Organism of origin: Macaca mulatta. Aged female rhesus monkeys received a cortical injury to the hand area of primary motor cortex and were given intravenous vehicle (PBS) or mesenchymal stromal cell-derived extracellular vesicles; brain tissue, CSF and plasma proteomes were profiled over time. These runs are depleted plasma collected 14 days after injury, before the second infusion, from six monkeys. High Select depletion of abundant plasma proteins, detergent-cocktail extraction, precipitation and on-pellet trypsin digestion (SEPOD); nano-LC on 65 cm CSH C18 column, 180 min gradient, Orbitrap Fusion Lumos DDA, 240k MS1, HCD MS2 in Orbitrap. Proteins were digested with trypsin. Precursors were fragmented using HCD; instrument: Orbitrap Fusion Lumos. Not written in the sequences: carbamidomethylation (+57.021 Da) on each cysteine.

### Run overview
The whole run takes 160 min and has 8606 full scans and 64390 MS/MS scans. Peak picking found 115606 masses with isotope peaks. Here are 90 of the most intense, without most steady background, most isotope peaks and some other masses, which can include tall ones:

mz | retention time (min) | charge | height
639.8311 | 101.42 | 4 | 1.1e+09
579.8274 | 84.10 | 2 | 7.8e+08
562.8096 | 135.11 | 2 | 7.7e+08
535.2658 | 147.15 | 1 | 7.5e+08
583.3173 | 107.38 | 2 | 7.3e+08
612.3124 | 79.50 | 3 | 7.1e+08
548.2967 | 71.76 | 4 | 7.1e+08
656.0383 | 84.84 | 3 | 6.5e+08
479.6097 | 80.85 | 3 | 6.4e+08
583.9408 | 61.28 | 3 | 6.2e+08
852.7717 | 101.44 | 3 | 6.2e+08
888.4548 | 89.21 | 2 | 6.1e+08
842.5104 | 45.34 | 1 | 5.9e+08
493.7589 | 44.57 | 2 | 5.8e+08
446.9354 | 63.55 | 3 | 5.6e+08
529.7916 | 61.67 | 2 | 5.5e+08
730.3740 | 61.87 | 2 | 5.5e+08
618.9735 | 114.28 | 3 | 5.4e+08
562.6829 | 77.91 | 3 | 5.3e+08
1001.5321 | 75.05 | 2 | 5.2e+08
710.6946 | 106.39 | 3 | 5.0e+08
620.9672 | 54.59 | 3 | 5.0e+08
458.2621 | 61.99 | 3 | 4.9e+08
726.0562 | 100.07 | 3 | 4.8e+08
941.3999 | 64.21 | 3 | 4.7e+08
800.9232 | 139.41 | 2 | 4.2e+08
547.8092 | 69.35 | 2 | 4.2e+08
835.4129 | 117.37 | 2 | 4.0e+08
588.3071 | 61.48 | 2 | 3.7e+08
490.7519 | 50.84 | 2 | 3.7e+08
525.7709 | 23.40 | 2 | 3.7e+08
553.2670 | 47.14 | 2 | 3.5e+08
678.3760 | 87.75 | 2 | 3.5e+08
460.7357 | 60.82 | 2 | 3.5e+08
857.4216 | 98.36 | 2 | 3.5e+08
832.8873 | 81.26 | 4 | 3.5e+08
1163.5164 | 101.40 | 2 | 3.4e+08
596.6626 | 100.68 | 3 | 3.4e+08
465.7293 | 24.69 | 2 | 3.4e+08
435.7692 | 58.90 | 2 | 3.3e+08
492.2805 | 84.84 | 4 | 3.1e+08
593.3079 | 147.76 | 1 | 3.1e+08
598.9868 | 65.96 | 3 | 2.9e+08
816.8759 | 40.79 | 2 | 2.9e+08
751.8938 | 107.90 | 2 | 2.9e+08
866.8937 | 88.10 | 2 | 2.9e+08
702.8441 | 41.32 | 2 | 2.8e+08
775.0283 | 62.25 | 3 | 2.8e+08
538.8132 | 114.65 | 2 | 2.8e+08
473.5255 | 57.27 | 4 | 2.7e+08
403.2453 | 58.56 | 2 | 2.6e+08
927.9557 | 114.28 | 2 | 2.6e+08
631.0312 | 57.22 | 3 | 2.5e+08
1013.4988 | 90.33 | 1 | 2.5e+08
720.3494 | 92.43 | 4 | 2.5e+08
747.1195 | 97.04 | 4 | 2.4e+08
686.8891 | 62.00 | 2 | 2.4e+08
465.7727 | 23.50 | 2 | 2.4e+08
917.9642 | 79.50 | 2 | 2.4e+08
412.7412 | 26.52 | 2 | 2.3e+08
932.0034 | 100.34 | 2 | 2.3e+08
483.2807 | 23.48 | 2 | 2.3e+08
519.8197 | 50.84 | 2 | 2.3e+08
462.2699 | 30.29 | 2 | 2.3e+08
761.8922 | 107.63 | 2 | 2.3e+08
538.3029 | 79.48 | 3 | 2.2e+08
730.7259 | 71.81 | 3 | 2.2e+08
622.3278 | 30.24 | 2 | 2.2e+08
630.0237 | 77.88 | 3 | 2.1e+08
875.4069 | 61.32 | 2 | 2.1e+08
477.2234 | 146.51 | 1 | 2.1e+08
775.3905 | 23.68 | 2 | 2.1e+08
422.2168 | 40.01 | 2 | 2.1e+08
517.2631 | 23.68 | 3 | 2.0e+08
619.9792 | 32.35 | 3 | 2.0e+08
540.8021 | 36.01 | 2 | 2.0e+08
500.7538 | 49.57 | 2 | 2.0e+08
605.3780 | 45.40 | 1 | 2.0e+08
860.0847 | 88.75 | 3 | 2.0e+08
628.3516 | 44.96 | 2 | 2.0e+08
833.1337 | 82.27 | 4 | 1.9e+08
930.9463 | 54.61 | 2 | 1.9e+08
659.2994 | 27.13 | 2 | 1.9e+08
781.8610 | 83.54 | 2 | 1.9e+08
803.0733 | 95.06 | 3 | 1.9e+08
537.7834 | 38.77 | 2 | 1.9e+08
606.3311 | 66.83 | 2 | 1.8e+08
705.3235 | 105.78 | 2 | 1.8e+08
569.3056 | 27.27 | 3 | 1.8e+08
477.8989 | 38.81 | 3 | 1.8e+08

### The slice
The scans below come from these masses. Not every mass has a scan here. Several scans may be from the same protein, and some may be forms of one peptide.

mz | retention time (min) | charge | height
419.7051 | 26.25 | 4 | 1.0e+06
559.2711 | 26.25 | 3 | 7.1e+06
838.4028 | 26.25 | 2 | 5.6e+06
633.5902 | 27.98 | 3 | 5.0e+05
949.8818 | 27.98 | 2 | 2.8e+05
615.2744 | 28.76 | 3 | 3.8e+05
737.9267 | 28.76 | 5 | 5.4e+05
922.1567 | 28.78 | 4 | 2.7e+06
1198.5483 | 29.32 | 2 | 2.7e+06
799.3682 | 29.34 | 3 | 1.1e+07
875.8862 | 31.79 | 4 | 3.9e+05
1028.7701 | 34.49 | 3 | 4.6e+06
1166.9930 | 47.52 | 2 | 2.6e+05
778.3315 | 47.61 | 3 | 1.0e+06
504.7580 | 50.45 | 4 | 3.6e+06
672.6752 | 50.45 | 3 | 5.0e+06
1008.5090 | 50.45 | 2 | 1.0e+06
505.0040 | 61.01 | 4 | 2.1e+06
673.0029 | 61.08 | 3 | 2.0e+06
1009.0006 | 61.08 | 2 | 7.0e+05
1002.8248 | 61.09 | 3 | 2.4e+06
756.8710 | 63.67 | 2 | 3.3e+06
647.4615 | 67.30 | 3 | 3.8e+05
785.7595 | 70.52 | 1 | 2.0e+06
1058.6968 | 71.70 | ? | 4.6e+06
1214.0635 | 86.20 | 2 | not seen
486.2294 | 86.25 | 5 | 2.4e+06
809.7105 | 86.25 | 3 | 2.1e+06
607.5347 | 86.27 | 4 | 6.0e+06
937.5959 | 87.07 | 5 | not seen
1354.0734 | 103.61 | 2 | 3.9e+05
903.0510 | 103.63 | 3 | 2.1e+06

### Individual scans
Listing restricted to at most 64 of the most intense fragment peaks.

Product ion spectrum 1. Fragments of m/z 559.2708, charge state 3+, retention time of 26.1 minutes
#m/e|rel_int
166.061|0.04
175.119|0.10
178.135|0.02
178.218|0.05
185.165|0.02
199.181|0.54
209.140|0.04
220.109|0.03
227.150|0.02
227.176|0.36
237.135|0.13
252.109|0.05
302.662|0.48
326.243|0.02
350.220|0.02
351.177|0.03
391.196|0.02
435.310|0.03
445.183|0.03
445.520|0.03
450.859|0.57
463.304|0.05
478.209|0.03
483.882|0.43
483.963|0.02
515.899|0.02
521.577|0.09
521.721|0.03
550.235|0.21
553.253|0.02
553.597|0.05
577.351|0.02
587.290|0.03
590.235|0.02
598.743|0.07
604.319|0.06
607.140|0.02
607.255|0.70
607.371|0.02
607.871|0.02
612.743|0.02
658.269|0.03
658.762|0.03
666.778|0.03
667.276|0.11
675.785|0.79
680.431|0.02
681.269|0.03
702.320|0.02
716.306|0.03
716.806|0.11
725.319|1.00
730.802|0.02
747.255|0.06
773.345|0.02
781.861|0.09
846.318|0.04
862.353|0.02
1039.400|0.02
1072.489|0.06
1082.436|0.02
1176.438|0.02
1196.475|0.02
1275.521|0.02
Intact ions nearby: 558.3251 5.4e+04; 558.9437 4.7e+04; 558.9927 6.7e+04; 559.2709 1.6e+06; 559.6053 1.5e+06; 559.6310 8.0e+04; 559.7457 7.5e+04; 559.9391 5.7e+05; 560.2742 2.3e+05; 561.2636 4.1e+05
Identified fragments: 175.119 is y1; 199.181 is a2; 209.140 is int VH-CO; 227.176 is b2; 237.135 is int VH; 252.109 is int HN; 302.662 is y5^2; 326.243 is b3; 350.220 is int IVH; 351.177 is int VHN; 391.196 is y3; 435.310 is a4; 450.859 is y11^3; 463.304 is b4; 483.882 is y12^3; 521.577 is y13^3; 521.721 is y8^2; 550.235 is y9^2; 553.597 is parent-NH3^3; 577.351 is b5; 587.290 is y5-NH3; 598.743 is y10-NH3^2; 604.319 is y5; 607.255 is y10^2; 666.778 is y11-H2O^2; 667.276 is y11-NH3^2; 675.785 is y11^2; 702.320 is y6-NH3; 716.806 is y12-NH3^2; 725.319 is y12^2; 773.345 is y13-NH3^2; 781.861 is y13^2; 862.353 is y7-NH3; 1072.489 is b9; 1082.436 is y9-NH3; 1196.475 is y10-NH3
Assignment: LIVHNGYCDGRSER, 99%

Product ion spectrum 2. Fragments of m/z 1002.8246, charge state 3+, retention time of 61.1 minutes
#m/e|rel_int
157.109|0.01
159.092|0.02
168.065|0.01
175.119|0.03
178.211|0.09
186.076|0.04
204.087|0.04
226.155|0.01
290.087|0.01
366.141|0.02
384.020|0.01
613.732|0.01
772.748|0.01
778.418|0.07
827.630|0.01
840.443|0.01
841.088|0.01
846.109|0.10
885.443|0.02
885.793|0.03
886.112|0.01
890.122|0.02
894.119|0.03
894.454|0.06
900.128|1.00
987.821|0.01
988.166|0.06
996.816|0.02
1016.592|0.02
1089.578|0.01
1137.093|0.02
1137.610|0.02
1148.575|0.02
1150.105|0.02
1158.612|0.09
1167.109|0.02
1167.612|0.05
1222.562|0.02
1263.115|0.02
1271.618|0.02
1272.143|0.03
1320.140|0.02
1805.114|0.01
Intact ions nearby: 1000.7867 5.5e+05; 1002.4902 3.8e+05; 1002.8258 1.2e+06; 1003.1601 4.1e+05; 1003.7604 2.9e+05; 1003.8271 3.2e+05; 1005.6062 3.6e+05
Identified fragments: no ion series assigned
Assignment: none found

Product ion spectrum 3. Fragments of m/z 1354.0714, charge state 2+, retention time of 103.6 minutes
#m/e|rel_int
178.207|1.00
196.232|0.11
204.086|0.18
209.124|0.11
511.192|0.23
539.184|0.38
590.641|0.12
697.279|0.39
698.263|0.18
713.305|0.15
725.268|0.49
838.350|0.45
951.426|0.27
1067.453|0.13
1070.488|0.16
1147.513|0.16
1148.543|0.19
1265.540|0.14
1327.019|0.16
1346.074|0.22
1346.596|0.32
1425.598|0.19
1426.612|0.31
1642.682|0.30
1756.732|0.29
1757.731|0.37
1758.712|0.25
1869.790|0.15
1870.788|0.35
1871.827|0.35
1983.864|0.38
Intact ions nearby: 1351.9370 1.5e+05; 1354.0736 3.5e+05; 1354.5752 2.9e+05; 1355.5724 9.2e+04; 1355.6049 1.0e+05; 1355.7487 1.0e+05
Identified fragments: 511.192 is a5; 539.184 is b5; 713.305 is y5; 725.268 is b6; 838.350 is b7; 951.426 is b8; 1147.513 is y9; 1425.598 is y11; 1426.612 is y11+i; 1756.732 is y14; 1757.731 is y14+i; 1869.790 is y15
Assignment: GNDDHWIIDTDYDTYAVQYSCR, 90%

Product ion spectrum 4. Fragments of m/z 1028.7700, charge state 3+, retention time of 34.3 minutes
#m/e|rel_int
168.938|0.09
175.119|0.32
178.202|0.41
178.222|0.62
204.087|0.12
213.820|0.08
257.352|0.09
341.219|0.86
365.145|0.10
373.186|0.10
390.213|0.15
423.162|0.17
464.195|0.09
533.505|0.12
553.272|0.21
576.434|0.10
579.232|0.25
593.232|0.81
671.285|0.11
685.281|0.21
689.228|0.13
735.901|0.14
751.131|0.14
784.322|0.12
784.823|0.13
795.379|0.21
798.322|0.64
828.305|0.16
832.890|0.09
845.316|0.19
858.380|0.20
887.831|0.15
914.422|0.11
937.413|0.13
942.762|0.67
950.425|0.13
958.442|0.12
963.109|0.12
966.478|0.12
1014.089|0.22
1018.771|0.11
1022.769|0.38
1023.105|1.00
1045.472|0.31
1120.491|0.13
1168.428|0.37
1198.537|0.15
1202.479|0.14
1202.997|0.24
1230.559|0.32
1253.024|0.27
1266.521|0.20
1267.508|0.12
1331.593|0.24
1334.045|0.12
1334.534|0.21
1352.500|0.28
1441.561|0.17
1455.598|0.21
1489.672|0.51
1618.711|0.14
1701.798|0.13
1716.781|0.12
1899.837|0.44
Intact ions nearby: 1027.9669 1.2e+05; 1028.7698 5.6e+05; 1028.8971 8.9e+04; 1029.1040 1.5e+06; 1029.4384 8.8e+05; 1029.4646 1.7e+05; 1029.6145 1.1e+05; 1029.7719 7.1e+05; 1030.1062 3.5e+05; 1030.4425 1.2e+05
Identified fragments: 175.119 is y1; 365.145 is int SYN; 373.186 is y3-NH3; 390.213 is y3; 423.162 is b6^2; 553.272 is y4; 593.232 is b10^2; 685.281 is b12^2; 795.379 is y6; 798.322 is b14^2; 845.316 is b6; 858.380 is y15^2; 950.425 is y17^2; 958.442 is y7; 1022.769 is parent-H2O^3; 1023.105 is parent-NH3^3; 1045.472 is y8; 1120.491 is y21^2; 1168.428 is b10-NH3; 1198.537 is y22^2; 1202.479 is b22^2; 1230.559 is y10; 1266.521 is b23^2; 1331.593 is y11; 1352.500 is b12-NH3; 1455.598 is b26^2; 1489.672 is y13; 1618.711 is y14; 1899.837 is y17
Assignment: CDN[Ammonia-loss]CRRPGGEPSPEGTTGQSYNQYSQR, 70%

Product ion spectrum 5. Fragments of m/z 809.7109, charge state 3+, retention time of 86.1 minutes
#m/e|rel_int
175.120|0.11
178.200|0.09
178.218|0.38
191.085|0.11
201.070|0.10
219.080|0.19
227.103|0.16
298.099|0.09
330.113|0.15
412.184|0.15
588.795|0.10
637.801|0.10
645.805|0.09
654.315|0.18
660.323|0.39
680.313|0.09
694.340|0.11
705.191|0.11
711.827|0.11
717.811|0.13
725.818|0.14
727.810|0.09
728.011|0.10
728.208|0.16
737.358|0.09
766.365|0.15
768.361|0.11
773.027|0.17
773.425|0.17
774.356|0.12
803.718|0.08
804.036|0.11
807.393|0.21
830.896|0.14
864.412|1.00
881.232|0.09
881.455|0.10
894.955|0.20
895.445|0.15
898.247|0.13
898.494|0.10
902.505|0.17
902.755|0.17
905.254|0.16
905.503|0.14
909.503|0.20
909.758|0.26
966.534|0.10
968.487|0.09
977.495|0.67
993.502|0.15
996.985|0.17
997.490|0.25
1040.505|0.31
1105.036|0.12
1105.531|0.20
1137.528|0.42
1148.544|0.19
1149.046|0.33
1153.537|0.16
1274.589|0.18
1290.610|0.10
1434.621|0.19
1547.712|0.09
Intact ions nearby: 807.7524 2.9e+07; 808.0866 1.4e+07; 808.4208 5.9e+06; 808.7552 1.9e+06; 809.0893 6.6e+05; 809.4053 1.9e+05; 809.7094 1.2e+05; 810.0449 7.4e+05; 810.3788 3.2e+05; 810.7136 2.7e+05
Identified fragments: 175.120 is y1; 191.085 is a2; 201.070 is b2-H2O; 219.080 is b2; 298.099 is int CH; 330.113 is b3-H2O; 637.801 is y11^2; 645.805 is b11^2; 660.323 is y6; 717.811 is y12^2; 725.818 is b12^2; 774.356 is y13^2; 803.718 is parent-H2O^3; 804.036 is parent-NH3^3; 807.393 is y7; 830.896 is y14^2; 864.412 is y8; 894.955 is y15^2; 968.487 is y16^2; 977.495 is y9; 993.502 is b9; 996.985 is y17^2; 997.490 is y17^2+i; 1040.505 is y18^2; 1105.036 is y19^2; 1105.531 is y19^2+i; 1137.528 is y10; 1148.544 is y20^2; 1149.046 is y20^2+i; 1153.537 is b10; 1274.589 is y11; 1290.610 is b11; 1434.621 is y12; 1547.712 is y13
Assignment: MSESGFKLLCHCLGFGSGHFR, 99%

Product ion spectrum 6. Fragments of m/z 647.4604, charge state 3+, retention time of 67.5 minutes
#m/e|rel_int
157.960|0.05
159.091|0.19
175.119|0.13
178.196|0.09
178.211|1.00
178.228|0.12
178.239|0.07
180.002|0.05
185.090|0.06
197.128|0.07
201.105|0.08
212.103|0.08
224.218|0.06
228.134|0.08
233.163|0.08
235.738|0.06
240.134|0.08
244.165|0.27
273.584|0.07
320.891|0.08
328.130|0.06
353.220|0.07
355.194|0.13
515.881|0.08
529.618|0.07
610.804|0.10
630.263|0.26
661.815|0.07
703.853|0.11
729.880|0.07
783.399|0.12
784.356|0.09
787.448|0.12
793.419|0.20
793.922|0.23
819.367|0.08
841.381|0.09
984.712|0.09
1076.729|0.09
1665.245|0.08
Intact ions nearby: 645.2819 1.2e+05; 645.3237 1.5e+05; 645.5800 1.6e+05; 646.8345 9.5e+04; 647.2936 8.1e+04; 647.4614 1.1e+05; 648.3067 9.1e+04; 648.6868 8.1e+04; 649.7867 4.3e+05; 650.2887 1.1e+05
Identified fragments: no ion series assigned
Assignment: not identified

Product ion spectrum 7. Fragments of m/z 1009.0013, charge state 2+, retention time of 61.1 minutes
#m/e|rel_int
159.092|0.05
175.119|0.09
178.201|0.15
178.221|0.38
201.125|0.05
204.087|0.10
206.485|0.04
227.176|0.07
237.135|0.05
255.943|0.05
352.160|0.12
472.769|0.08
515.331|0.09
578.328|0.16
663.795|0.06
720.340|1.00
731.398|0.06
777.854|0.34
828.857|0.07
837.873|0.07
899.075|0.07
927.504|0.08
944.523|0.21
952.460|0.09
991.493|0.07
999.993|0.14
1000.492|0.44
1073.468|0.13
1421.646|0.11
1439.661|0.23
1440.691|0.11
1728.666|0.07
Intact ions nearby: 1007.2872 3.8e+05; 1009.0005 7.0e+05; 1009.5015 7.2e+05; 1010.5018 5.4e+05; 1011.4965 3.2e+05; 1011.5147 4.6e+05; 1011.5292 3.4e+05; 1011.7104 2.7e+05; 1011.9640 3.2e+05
Relative to scan 1, this peptide measures about 341.20 Da heavier. Shared peaks include scan 1's b2. Shifted by that mass, divided by the ion's charge: that scan's y10^2 to 777.854 (y13^2 here), y13^2 to 952.460 (y16^2 here).
Identified fragments: 227.176 is b2; 237.135 is int VH; 352.160 is int VHN[Deamidated]; 472.769 is y8^2; 515.331 is y4; 578.328 is b5; 720.340 is y12^2; 731.398 is y6; 777.854 is y13^2; 837.873 is y14-NH3^2; 927.504 is y8-NH3; 944.523 is y8; 952.460 is y16^2; 999.993 is parent-H2O^2; 1000.492 is parent-NH3^2; 1073.468 is b9; 1421.646 is y12-H2O; 1439.661 is y12
Assignment: LIVHN[Deamidated]GYCDGRSERNLL, 90%

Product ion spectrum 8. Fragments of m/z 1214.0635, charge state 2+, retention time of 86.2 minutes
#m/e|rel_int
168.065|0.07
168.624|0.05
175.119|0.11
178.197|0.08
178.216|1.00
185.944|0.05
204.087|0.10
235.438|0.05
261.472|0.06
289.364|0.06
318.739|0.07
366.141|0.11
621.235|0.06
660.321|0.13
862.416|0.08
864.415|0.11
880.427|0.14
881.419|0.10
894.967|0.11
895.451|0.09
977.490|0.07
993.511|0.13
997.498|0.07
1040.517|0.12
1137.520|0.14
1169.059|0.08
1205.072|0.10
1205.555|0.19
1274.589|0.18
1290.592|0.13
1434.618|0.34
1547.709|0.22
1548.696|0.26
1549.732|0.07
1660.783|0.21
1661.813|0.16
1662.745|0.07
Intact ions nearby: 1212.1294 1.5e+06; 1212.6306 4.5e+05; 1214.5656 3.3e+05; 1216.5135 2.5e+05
Same neutral mass as scan 5, at another charge and at about the same time. The peaks in common include that scan's y6, y8, y9, y10, y11, y12, y13 and y18^2.
Identified fragments: 175.119 is y1; 621.235 is b6-H2O; 660.321 is y6; 862.416 is b8-H2O; 864.415 is y8; 880.427 is b8; 977.490 is y9; 993.511 is b9; 1040.517 is y18^2; 1137.520 is y10; 1205.072 is parent-H2O^2; 1205.555 is parent-NH3^2; 1274.589 is y11; 1290.592 is b11; 1434.618 is y12; 1547.709 is y13; 1660.783 is y14
Assignment: MSESGFKLLCHCLGFGSGHFR, 99%

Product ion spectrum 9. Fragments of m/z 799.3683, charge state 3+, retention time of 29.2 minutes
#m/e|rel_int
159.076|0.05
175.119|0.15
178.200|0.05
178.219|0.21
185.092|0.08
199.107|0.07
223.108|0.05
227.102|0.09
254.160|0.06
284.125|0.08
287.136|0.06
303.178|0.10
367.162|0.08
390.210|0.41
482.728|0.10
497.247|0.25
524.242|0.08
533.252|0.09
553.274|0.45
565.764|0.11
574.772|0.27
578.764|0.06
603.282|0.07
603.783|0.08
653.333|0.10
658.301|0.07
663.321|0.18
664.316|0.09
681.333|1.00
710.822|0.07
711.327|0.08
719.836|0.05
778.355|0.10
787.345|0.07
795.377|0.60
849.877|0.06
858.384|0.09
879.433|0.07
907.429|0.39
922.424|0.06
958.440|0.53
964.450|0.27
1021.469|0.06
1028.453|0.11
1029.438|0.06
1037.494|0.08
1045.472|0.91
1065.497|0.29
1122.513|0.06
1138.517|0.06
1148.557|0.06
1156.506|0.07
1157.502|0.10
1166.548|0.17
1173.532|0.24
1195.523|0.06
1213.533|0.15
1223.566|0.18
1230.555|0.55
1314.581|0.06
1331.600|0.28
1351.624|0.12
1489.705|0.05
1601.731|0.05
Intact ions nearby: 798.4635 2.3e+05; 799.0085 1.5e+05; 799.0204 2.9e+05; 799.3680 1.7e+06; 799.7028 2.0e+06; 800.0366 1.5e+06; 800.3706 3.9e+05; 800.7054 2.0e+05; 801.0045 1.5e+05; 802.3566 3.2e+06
Identified fragments: 159.076 is int GT; 175.119 is y1; 185.092 is int PS; 199.107 is int EP-CO; 227.102 is int EP; 254.160 is b2; 284.125 is int GEP; 287.136 is int TGQ; 303.178 is y2; 390.210 is y3; 482.728 is b10^2; 497.247 is b5; 524.242 is b11-H2O^2; 533.252 is b11^2; 553.274 is y4; 574.772 is b12-H2O^2; 603.282 is b13-H2O^2; 603.783 is b13-H2O^2+i; 653.333 is a7; 663.321 is b7-H2O; 681.333 is b7; 710.822 is b15-H2O^2; 711.327 is b15-H2O^2+i; 719.836 is b15^2; 778.355 is y6-NH3; 795.377 is y6; 849.877 is b17-NH3^2; 858.384 is b17^2; 879.433 is a9; 907.429 is b9; 922.424 is b18^2; 958.440 is y7; 964.450 is b10; 1028.453 is y8-NH3; 1045.472 is y8; 1065.497 is b11; 1156.506 is y9-NH3; 1166.548 is b12; 1173.532 is y9; 1213.533 is y10-NH3; 1223.566 is b13; 1230.555 is y10; 1314.581 is y11-NH3; 1331.600 is y11; 1351.624 is b14; 1601.731 is b16
Assignment: RPGGEPSPEGTTGQSYNQYSQR, 99%

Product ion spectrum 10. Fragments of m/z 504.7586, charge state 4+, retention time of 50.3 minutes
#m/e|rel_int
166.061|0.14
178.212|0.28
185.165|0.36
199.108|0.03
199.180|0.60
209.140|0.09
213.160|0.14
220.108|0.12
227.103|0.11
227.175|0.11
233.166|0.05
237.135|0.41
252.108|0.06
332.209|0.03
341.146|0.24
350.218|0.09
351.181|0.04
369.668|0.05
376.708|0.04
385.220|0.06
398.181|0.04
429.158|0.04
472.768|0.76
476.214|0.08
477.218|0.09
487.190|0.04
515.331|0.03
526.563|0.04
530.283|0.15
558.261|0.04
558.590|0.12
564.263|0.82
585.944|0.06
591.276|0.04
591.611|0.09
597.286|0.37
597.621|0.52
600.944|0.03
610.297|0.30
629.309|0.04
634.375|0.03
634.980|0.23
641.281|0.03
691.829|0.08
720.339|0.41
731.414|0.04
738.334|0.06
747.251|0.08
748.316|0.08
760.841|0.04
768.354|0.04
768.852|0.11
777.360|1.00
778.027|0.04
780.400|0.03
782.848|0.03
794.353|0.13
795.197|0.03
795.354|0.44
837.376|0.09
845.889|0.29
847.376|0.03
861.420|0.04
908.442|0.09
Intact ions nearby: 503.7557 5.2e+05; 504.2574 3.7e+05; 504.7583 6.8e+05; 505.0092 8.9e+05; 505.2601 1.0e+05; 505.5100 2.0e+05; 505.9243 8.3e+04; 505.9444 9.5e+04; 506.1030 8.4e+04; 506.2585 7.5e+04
Relative to scan 7, the neutral mass is about 0.98 Da lighter. Recurring here: scan 7's b2, y4, y8^2 and y12^2. Shifted by that mass, divided by the ion's charge: scan 7's y13^2 to 777.360.
Identified fragments: 185.165 is int IV-CO; 199.180 is a2; 209.140 is int VH-CO; 213.160 is int IV; 227.175 is b2; 237.135 is int VH; 252.108 is int HN; 350.218 is int IVH; 351.181 is int VHN; 472.768 is y8^2; 515.331 is y4; 530.283 is y9^2; 564.263 is y14^3; 597.286 is y15^3; 597.621 is y15^3+i; 610.297 is y10^2; 634.980 is y16^3; 691.829 is y11^2; 720.339 is y12^2; 768.354 is y13-H2O^2; 768.852 is y13-NH3^2; 777.360 is y13^2; 780.400 is b7-NH3; 837.376 is y14-NH3^2; 845.889 is y14^2
Assignment: LIVHNGYCDGRSERNLL, 99%

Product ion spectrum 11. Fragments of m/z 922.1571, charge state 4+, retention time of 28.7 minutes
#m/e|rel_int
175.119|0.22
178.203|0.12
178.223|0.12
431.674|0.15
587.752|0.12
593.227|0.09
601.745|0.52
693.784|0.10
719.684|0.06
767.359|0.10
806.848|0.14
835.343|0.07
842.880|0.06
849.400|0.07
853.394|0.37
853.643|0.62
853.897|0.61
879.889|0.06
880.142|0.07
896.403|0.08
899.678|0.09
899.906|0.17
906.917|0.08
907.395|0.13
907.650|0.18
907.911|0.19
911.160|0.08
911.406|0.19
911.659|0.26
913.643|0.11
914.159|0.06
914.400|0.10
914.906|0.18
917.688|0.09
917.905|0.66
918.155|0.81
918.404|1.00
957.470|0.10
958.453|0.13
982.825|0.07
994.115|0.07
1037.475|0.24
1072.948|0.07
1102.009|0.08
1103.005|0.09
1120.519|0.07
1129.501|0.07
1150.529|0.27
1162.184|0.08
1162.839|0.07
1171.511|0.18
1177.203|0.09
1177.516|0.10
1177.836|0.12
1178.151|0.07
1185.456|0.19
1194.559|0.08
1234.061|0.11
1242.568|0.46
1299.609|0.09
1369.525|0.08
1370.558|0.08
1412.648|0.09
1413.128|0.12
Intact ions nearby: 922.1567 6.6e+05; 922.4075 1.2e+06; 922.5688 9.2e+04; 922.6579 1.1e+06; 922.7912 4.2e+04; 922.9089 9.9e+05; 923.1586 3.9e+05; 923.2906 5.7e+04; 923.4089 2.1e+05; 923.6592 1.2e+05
Identified fragments: 175.119 is y1; 431.674 is b6^2; 593.227 is b10-NH3^2; 601.745 is b10^2; 693.784 is b12^2; 767.359 is y19^3; 806.848 is b14^2; 835.343 is b15^2; 853.394 is y29^4; 853.643 is y29^4+i; 853.897 is y29^4+2i; 907.911 is y14^2; 917.905 is parent-NH3^4; 918.155 is parent-NH3^4+i; 918.404 is parent-NH3^4+2i; 957.470 is y7-NH3; 958.453 is y15^2; 994.115 is y26^3; 1037.475 is y17^2; 1102.009 is y18^2; 1120.519 is y8-NH3; 1150.529 is y19^2; 1185.456 is b10-NH3; 1234.061 is y21-NH3^2; 1242.568 is y21^2; 1369.525 is b12-NH3; 1412.648 is y25^2
Assignment: CDNCRRPGGEPSPEGTTGQSYNQYSQRYHQR, 90%

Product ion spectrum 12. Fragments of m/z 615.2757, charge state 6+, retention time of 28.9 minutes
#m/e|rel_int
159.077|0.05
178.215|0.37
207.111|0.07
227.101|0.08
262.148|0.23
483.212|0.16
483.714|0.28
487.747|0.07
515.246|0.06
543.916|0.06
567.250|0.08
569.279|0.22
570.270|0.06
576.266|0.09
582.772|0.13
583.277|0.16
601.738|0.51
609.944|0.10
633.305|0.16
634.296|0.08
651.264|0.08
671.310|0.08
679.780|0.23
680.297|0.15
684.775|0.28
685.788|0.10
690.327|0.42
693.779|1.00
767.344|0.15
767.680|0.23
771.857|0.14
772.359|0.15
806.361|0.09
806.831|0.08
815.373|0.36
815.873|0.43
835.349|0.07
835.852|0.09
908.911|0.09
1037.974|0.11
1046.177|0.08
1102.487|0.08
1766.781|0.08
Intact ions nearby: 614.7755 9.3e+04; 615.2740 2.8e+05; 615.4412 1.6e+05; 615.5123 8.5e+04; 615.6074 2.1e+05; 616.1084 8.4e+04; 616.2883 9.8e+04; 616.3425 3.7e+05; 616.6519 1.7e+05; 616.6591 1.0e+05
Identified fragments: 159.077 is int GT; 227.101 is int EP; 487.747 is y7^2; 543.916 is y12^3; 569.279 is y8^2; 601.738 is b10^2; 633.305 is y9^2; 684.775 is b12-H2O^2; 690.327 is y10^2; 693.779 is b12^2; 767.344 is y19^3; 767.680 is y19^3+i; 771.857 is y11^2; 772.359 is y11^2+i; 806.361 is y12-H2O^2; 806.831 is b14^2; 815.373 is y12^2; 815.873 is y12^2+i; 835.349 is b15^2; 835.852 is b15^2+i
Assignment: CDNCRRPGGEPSPEGTTGQSYNQYSQRYHQR as its M+1 isotope, 85%; else CDNCRRPGGEPSPEGTTGQ[Deamidated]SYNQYSQRYHQR, 5%

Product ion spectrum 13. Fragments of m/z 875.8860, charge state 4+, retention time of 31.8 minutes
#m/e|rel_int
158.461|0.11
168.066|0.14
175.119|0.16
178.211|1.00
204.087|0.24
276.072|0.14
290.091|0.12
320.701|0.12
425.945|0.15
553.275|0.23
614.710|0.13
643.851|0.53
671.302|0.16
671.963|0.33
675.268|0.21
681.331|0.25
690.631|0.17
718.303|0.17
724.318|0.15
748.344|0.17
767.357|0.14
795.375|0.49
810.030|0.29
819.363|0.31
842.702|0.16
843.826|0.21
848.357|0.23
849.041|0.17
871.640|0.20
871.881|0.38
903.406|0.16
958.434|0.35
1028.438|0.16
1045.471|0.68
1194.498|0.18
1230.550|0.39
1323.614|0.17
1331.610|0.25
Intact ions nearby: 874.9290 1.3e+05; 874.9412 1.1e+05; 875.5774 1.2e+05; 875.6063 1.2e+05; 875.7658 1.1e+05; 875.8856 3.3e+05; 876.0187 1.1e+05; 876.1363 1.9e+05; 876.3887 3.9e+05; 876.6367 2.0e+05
Relative to scan 9, this peptide measures about 1104.43 Da heavier. Shared peaks include scan 9's y1, y4, y6, y7, y8, y10 and y11.
Identified fragments: 175.119 is y1; 553.275 is y4; 671.302 is b17^3; 675.268 is b5; 681.331 is y5; 795.375 is y6; 819.363 is b22^3; 848.357 is b23^3; 871.640 is parent-NH3^4; 958.434 is y7; 1028.438 is y8-NH3; 1045.471 is y8; 1230.550 is y10; 1331.610 is y11
Assignment: GWRCDNCRRPGGEPSPEGTTGQSYNQYSQR, 90%

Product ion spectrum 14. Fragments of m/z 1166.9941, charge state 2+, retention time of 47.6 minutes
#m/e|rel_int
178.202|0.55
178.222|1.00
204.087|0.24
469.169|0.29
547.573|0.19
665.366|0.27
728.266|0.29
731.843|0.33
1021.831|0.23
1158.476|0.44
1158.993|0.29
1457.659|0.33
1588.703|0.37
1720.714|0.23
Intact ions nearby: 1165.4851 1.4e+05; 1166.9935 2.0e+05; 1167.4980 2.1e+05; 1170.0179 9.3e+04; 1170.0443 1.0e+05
Identified fragments: 469.169 is b5-NH3; 665.366 is y6; 728.266 is b7-NH3; 1158.476 is parent-NH3^2; 1457.659 is y13; 1588.703 is y14
Assignment: QGENGQMMSCTCLGNGKGEFK, 60%

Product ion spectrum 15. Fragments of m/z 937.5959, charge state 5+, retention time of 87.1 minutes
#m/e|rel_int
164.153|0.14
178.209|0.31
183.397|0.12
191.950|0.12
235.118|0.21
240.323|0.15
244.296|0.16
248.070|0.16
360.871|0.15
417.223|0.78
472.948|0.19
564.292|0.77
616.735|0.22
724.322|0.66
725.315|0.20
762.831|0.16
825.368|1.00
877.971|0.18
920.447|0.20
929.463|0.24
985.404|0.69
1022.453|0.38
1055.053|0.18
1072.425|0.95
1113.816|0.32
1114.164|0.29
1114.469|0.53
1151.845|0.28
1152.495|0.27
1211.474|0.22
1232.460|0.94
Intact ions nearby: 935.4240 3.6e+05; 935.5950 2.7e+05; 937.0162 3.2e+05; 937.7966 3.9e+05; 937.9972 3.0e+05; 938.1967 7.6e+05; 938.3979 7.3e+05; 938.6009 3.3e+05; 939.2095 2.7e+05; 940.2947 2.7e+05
Identified fragments: 235.118 is int PH; 248.070 is a2; 417.223 is y4; 564.292 is y5; 616.735 is y10^2; 724.322 is y6; 825.368 is y7; 985.404 is y8; 1072.425 is y9; 1113.816 is b28^3; 1152.495 is y19-NH3^2; 1232.460 is y10
Assignment: CDPHEATCYDDGKTYHVGEQWQKEYLGAICSCTCFGGQR, 60%

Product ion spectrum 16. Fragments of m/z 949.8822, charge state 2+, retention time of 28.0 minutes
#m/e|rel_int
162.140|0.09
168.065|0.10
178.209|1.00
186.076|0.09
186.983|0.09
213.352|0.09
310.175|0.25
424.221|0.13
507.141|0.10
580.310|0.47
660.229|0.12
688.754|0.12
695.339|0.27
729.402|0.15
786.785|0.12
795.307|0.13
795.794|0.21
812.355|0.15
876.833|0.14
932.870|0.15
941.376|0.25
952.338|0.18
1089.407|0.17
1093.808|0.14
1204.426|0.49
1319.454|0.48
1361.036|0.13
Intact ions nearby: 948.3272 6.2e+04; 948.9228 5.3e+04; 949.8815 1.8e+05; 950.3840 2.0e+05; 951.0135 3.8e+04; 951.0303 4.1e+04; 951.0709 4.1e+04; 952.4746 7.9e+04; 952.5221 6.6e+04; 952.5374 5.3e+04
Identified fragments: 310.175 is y2; 424.221 is y3; 580.310 is y5; 660.229 is b10^2; 688.754 is b11^2; 695.339 is y6; 786.785 is b13-NH3^2; 795.307 is b13^2; 812.355 is y13^2; 876.833 is b14^2; 941.376 is parent-NH3^2; 952.338 is b7; 1089.407 is b8; 1204.426 is b9; 1319.454 is b10
Assignment: CDSSRWCHDN[Deamidated]GVNYK, 99%

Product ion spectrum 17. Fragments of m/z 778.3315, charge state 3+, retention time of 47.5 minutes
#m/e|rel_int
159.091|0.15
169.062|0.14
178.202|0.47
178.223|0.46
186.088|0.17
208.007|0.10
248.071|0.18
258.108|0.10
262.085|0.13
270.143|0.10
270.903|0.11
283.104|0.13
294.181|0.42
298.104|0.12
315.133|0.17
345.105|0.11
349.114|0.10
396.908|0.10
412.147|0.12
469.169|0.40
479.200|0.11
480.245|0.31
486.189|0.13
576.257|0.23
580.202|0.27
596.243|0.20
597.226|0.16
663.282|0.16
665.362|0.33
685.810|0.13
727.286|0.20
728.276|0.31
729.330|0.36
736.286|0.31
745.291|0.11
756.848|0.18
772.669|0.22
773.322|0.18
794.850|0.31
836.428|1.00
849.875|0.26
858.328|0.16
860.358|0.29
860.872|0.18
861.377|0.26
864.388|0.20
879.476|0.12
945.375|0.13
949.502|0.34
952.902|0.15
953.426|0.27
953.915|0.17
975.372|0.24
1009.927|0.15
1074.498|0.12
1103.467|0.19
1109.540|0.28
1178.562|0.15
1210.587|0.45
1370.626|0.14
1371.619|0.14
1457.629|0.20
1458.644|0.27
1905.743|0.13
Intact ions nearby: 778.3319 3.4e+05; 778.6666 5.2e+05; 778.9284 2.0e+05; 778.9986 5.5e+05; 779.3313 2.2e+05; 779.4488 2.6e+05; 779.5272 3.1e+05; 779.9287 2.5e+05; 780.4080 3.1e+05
Identified fragments: 169.062 is b2-NH3; 186.088 is b2; 248.071 is int SC; 262.085 is int CT; 294.181 is y2; 298.104 is b3-NH3; 315.133 is b3; 412.147 is b4-NH3; 469.169 is b5-NH3; 480.245 is y4; 486.189 is b5; 596.243 is b6-H2O; 597.226 is b6-NH3; 665.362 is y6; 685.810 is y12^2; 727.286 is b7-H2O; 728.276 is b7-NH3; 729.330 is y13^2; 745.291 is b7; 772.669 is parent-NH3^3; 794.850 is y14^2; 836.428 is y8; 858.328 is b8-H2O; 860.358 is y15^2; 949.502 is y9; 952.902 is y17^2; 1009.927 is y18^2; 1109.540 is y10; 1210.587 is y11; 1370.626 is y12; 1371.619 is y12+i; 1457.629 is y13; 1458.644 is y13+i
Assignment: QGENGQMMSCTCLGNGKGEFK, 99%

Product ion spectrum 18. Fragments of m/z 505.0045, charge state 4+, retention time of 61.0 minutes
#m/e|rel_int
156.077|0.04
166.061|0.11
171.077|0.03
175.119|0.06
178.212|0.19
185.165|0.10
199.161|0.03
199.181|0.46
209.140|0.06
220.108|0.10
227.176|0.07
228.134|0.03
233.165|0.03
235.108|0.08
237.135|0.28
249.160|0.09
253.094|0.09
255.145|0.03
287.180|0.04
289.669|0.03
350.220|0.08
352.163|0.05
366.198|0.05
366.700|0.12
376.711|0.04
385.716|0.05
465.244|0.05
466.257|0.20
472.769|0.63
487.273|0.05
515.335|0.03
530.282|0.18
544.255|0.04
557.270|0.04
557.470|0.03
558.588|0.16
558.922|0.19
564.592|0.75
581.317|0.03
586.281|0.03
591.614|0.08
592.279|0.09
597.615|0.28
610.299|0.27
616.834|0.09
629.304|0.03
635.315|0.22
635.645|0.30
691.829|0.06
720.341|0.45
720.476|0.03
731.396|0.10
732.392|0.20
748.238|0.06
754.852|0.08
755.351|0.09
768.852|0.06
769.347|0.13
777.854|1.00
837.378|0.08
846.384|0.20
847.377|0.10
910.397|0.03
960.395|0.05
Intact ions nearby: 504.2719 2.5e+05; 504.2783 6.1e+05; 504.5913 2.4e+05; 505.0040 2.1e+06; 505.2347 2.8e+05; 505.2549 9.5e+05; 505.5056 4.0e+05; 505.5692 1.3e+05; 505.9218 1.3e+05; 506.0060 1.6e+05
The same neutral mass as scan 7, in a different charge state and at about the same time. Shared peaks include scan 7's b2, y4, y8^2, y12^2 and y13^2.
Identified fragments: 199.181 is a2; 209.140 is int VH-CO; 227.176 is b2; 228.134 is int NL; 237.135 is int VH; 253.094 is int HN[Deamidated]; 289.669 is b5^2; 350.220 is int IVH; 352.163 is int VHN[Deamidated]; 465.244 is int IVHN[Deamidated]; 472.769 is y8^2; 515.335 is y4; 530.282 is y9^2; 564.592 is y14^3; 591.614 is b15^3; 597.615 is y15^3; 610.299 is y10^2; 629.304 is b16^3; 635.315 is y16^3; 635.645 is y16^3+i; 691.829 is y11^2; 720.341 is y12^2; 768.852 is y13-H2O^2; 769.347 is y13-NH3^2; 777.854 is y13^2; 837.378 is y14-H2O^2; 846.384 is y14^2
Assignment: LIVHN[Deamidated]GYCDGRSERNLL, 99%

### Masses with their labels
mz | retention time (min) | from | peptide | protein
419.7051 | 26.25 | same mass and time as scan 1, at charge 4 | LIVHNGYCDGRSER | RBP4
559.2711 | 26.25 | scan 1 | LIVHNGYCDGRSER | RBP4
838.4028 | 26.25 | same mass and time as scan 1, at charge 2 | LIVHNGYCDGRSER | RBP4
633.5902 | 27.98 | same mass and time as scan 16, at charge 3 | CDSSRWCHDN[Deamidated]GVNYK | FN1
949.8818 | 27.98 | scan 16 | CDSSRWCHDN[Deamidated]GVNYK | FN1
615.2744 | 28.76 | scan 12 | CDNCRRPGGEPSPEGTTGQSYNQYSQRYHQR as its M+1 isotope | FN1
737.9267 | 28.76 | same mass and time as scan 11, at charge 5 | CDNCRRPGGEPSPEGTTGQSYNQYSQRYHQR | FN1
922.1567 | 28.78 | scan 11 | CDNCRRPGGEPSPEGTTGQSYNQYSQRYHQR | FN1
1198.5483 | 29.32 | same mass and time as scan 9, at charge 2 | RPGGEPSPEGTTGQSYNQYSQR | FN1
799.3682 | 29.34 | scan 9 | RPGGEPSPEGTTGQSYNQYSQR | FN1
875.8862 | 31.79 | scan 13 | GWRCDNCRRPGGEPSPEGTTGQSYNQYSQR | FN1
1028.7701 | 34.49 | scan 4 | CDN[Ammonia-loss]CRRPGGEPSPEGTTGQSYNQYSQR (uncertain) | FN1, if the peptide is right
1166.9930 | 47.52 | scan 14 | QGENGQMMSCTCLGNGKGEFK (uncertain) | FN1, if the peptide is right
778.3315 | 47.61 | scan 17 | QGENGQMMSCTCLGNGKGEFK | FN1
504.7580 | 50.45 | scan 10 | LIVHNGYCDGRSERNLL | RBP4
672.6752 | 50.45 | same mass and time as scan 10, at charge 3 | LIVHNGYCDGRSERNLL | RBP4
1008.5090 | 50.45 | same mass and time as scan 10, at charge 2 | LIVHNGYCDGRSERNLL | RBP4
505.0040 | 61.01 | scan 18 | LIVHN[Deamidated]GYCDGRSERNLL | RBP4
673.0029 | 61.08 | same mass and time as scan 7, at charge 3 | LIVHN[Deamidated]GYCDGRSERNLL | RBP4
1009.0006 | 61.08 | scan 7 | LIVHN[Deamidated]GYCDGRSERNLL | RBP4
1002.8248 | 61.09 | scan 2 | unassigned | -
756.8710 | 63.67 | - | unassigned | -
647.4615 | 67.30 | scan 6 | unassigned | -
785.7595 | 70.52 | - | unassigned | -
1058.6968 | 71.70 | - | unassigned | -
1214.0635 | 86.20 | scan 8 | MSESGFKLLCHCLGFGSGHFR | FN1
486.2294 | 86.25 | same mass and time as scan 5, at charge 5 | MSESGFKLLCHCLGFGSGHFR | FN1
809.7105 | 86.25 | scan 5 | MSESGFKLLCHCLGFGSGHFR | FN1
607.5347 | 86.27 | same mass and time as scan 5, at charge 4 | MSESGFKLLCHCLGFGSGHFR | FN1
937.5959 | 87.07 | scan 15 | CDPHEATCYDDGKTYHVGEQWQKEYLGAICSCTCFGGQR (uncertain) | FN1, if the peptide is right
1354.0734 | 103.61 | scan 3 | GNDDHWIIDTDYDTYAVQYSCR | RBP4
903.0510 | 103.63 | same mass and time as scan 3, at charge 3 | GNDDHWIIDTDYDTYAVQYSCR | RBP4

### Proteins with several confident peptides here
- Scans 1, 3, 7, 10 and 18: 3 peptides of Retinol-binding protein 4 (RBP4, F7GF01). These scans cover residues 182-203 and 249-265 of its 265 residues.
- Scans 5, 8, 9, 11, 12, 13, 16 and 17: 6 peptides of Fibronectin (FN1, G7N8U7). These scans cover residues 2315-2350, 2358-2378 and 2418-2451 of its 2477 residues. Scans 4, 14 and 15 may belong here too.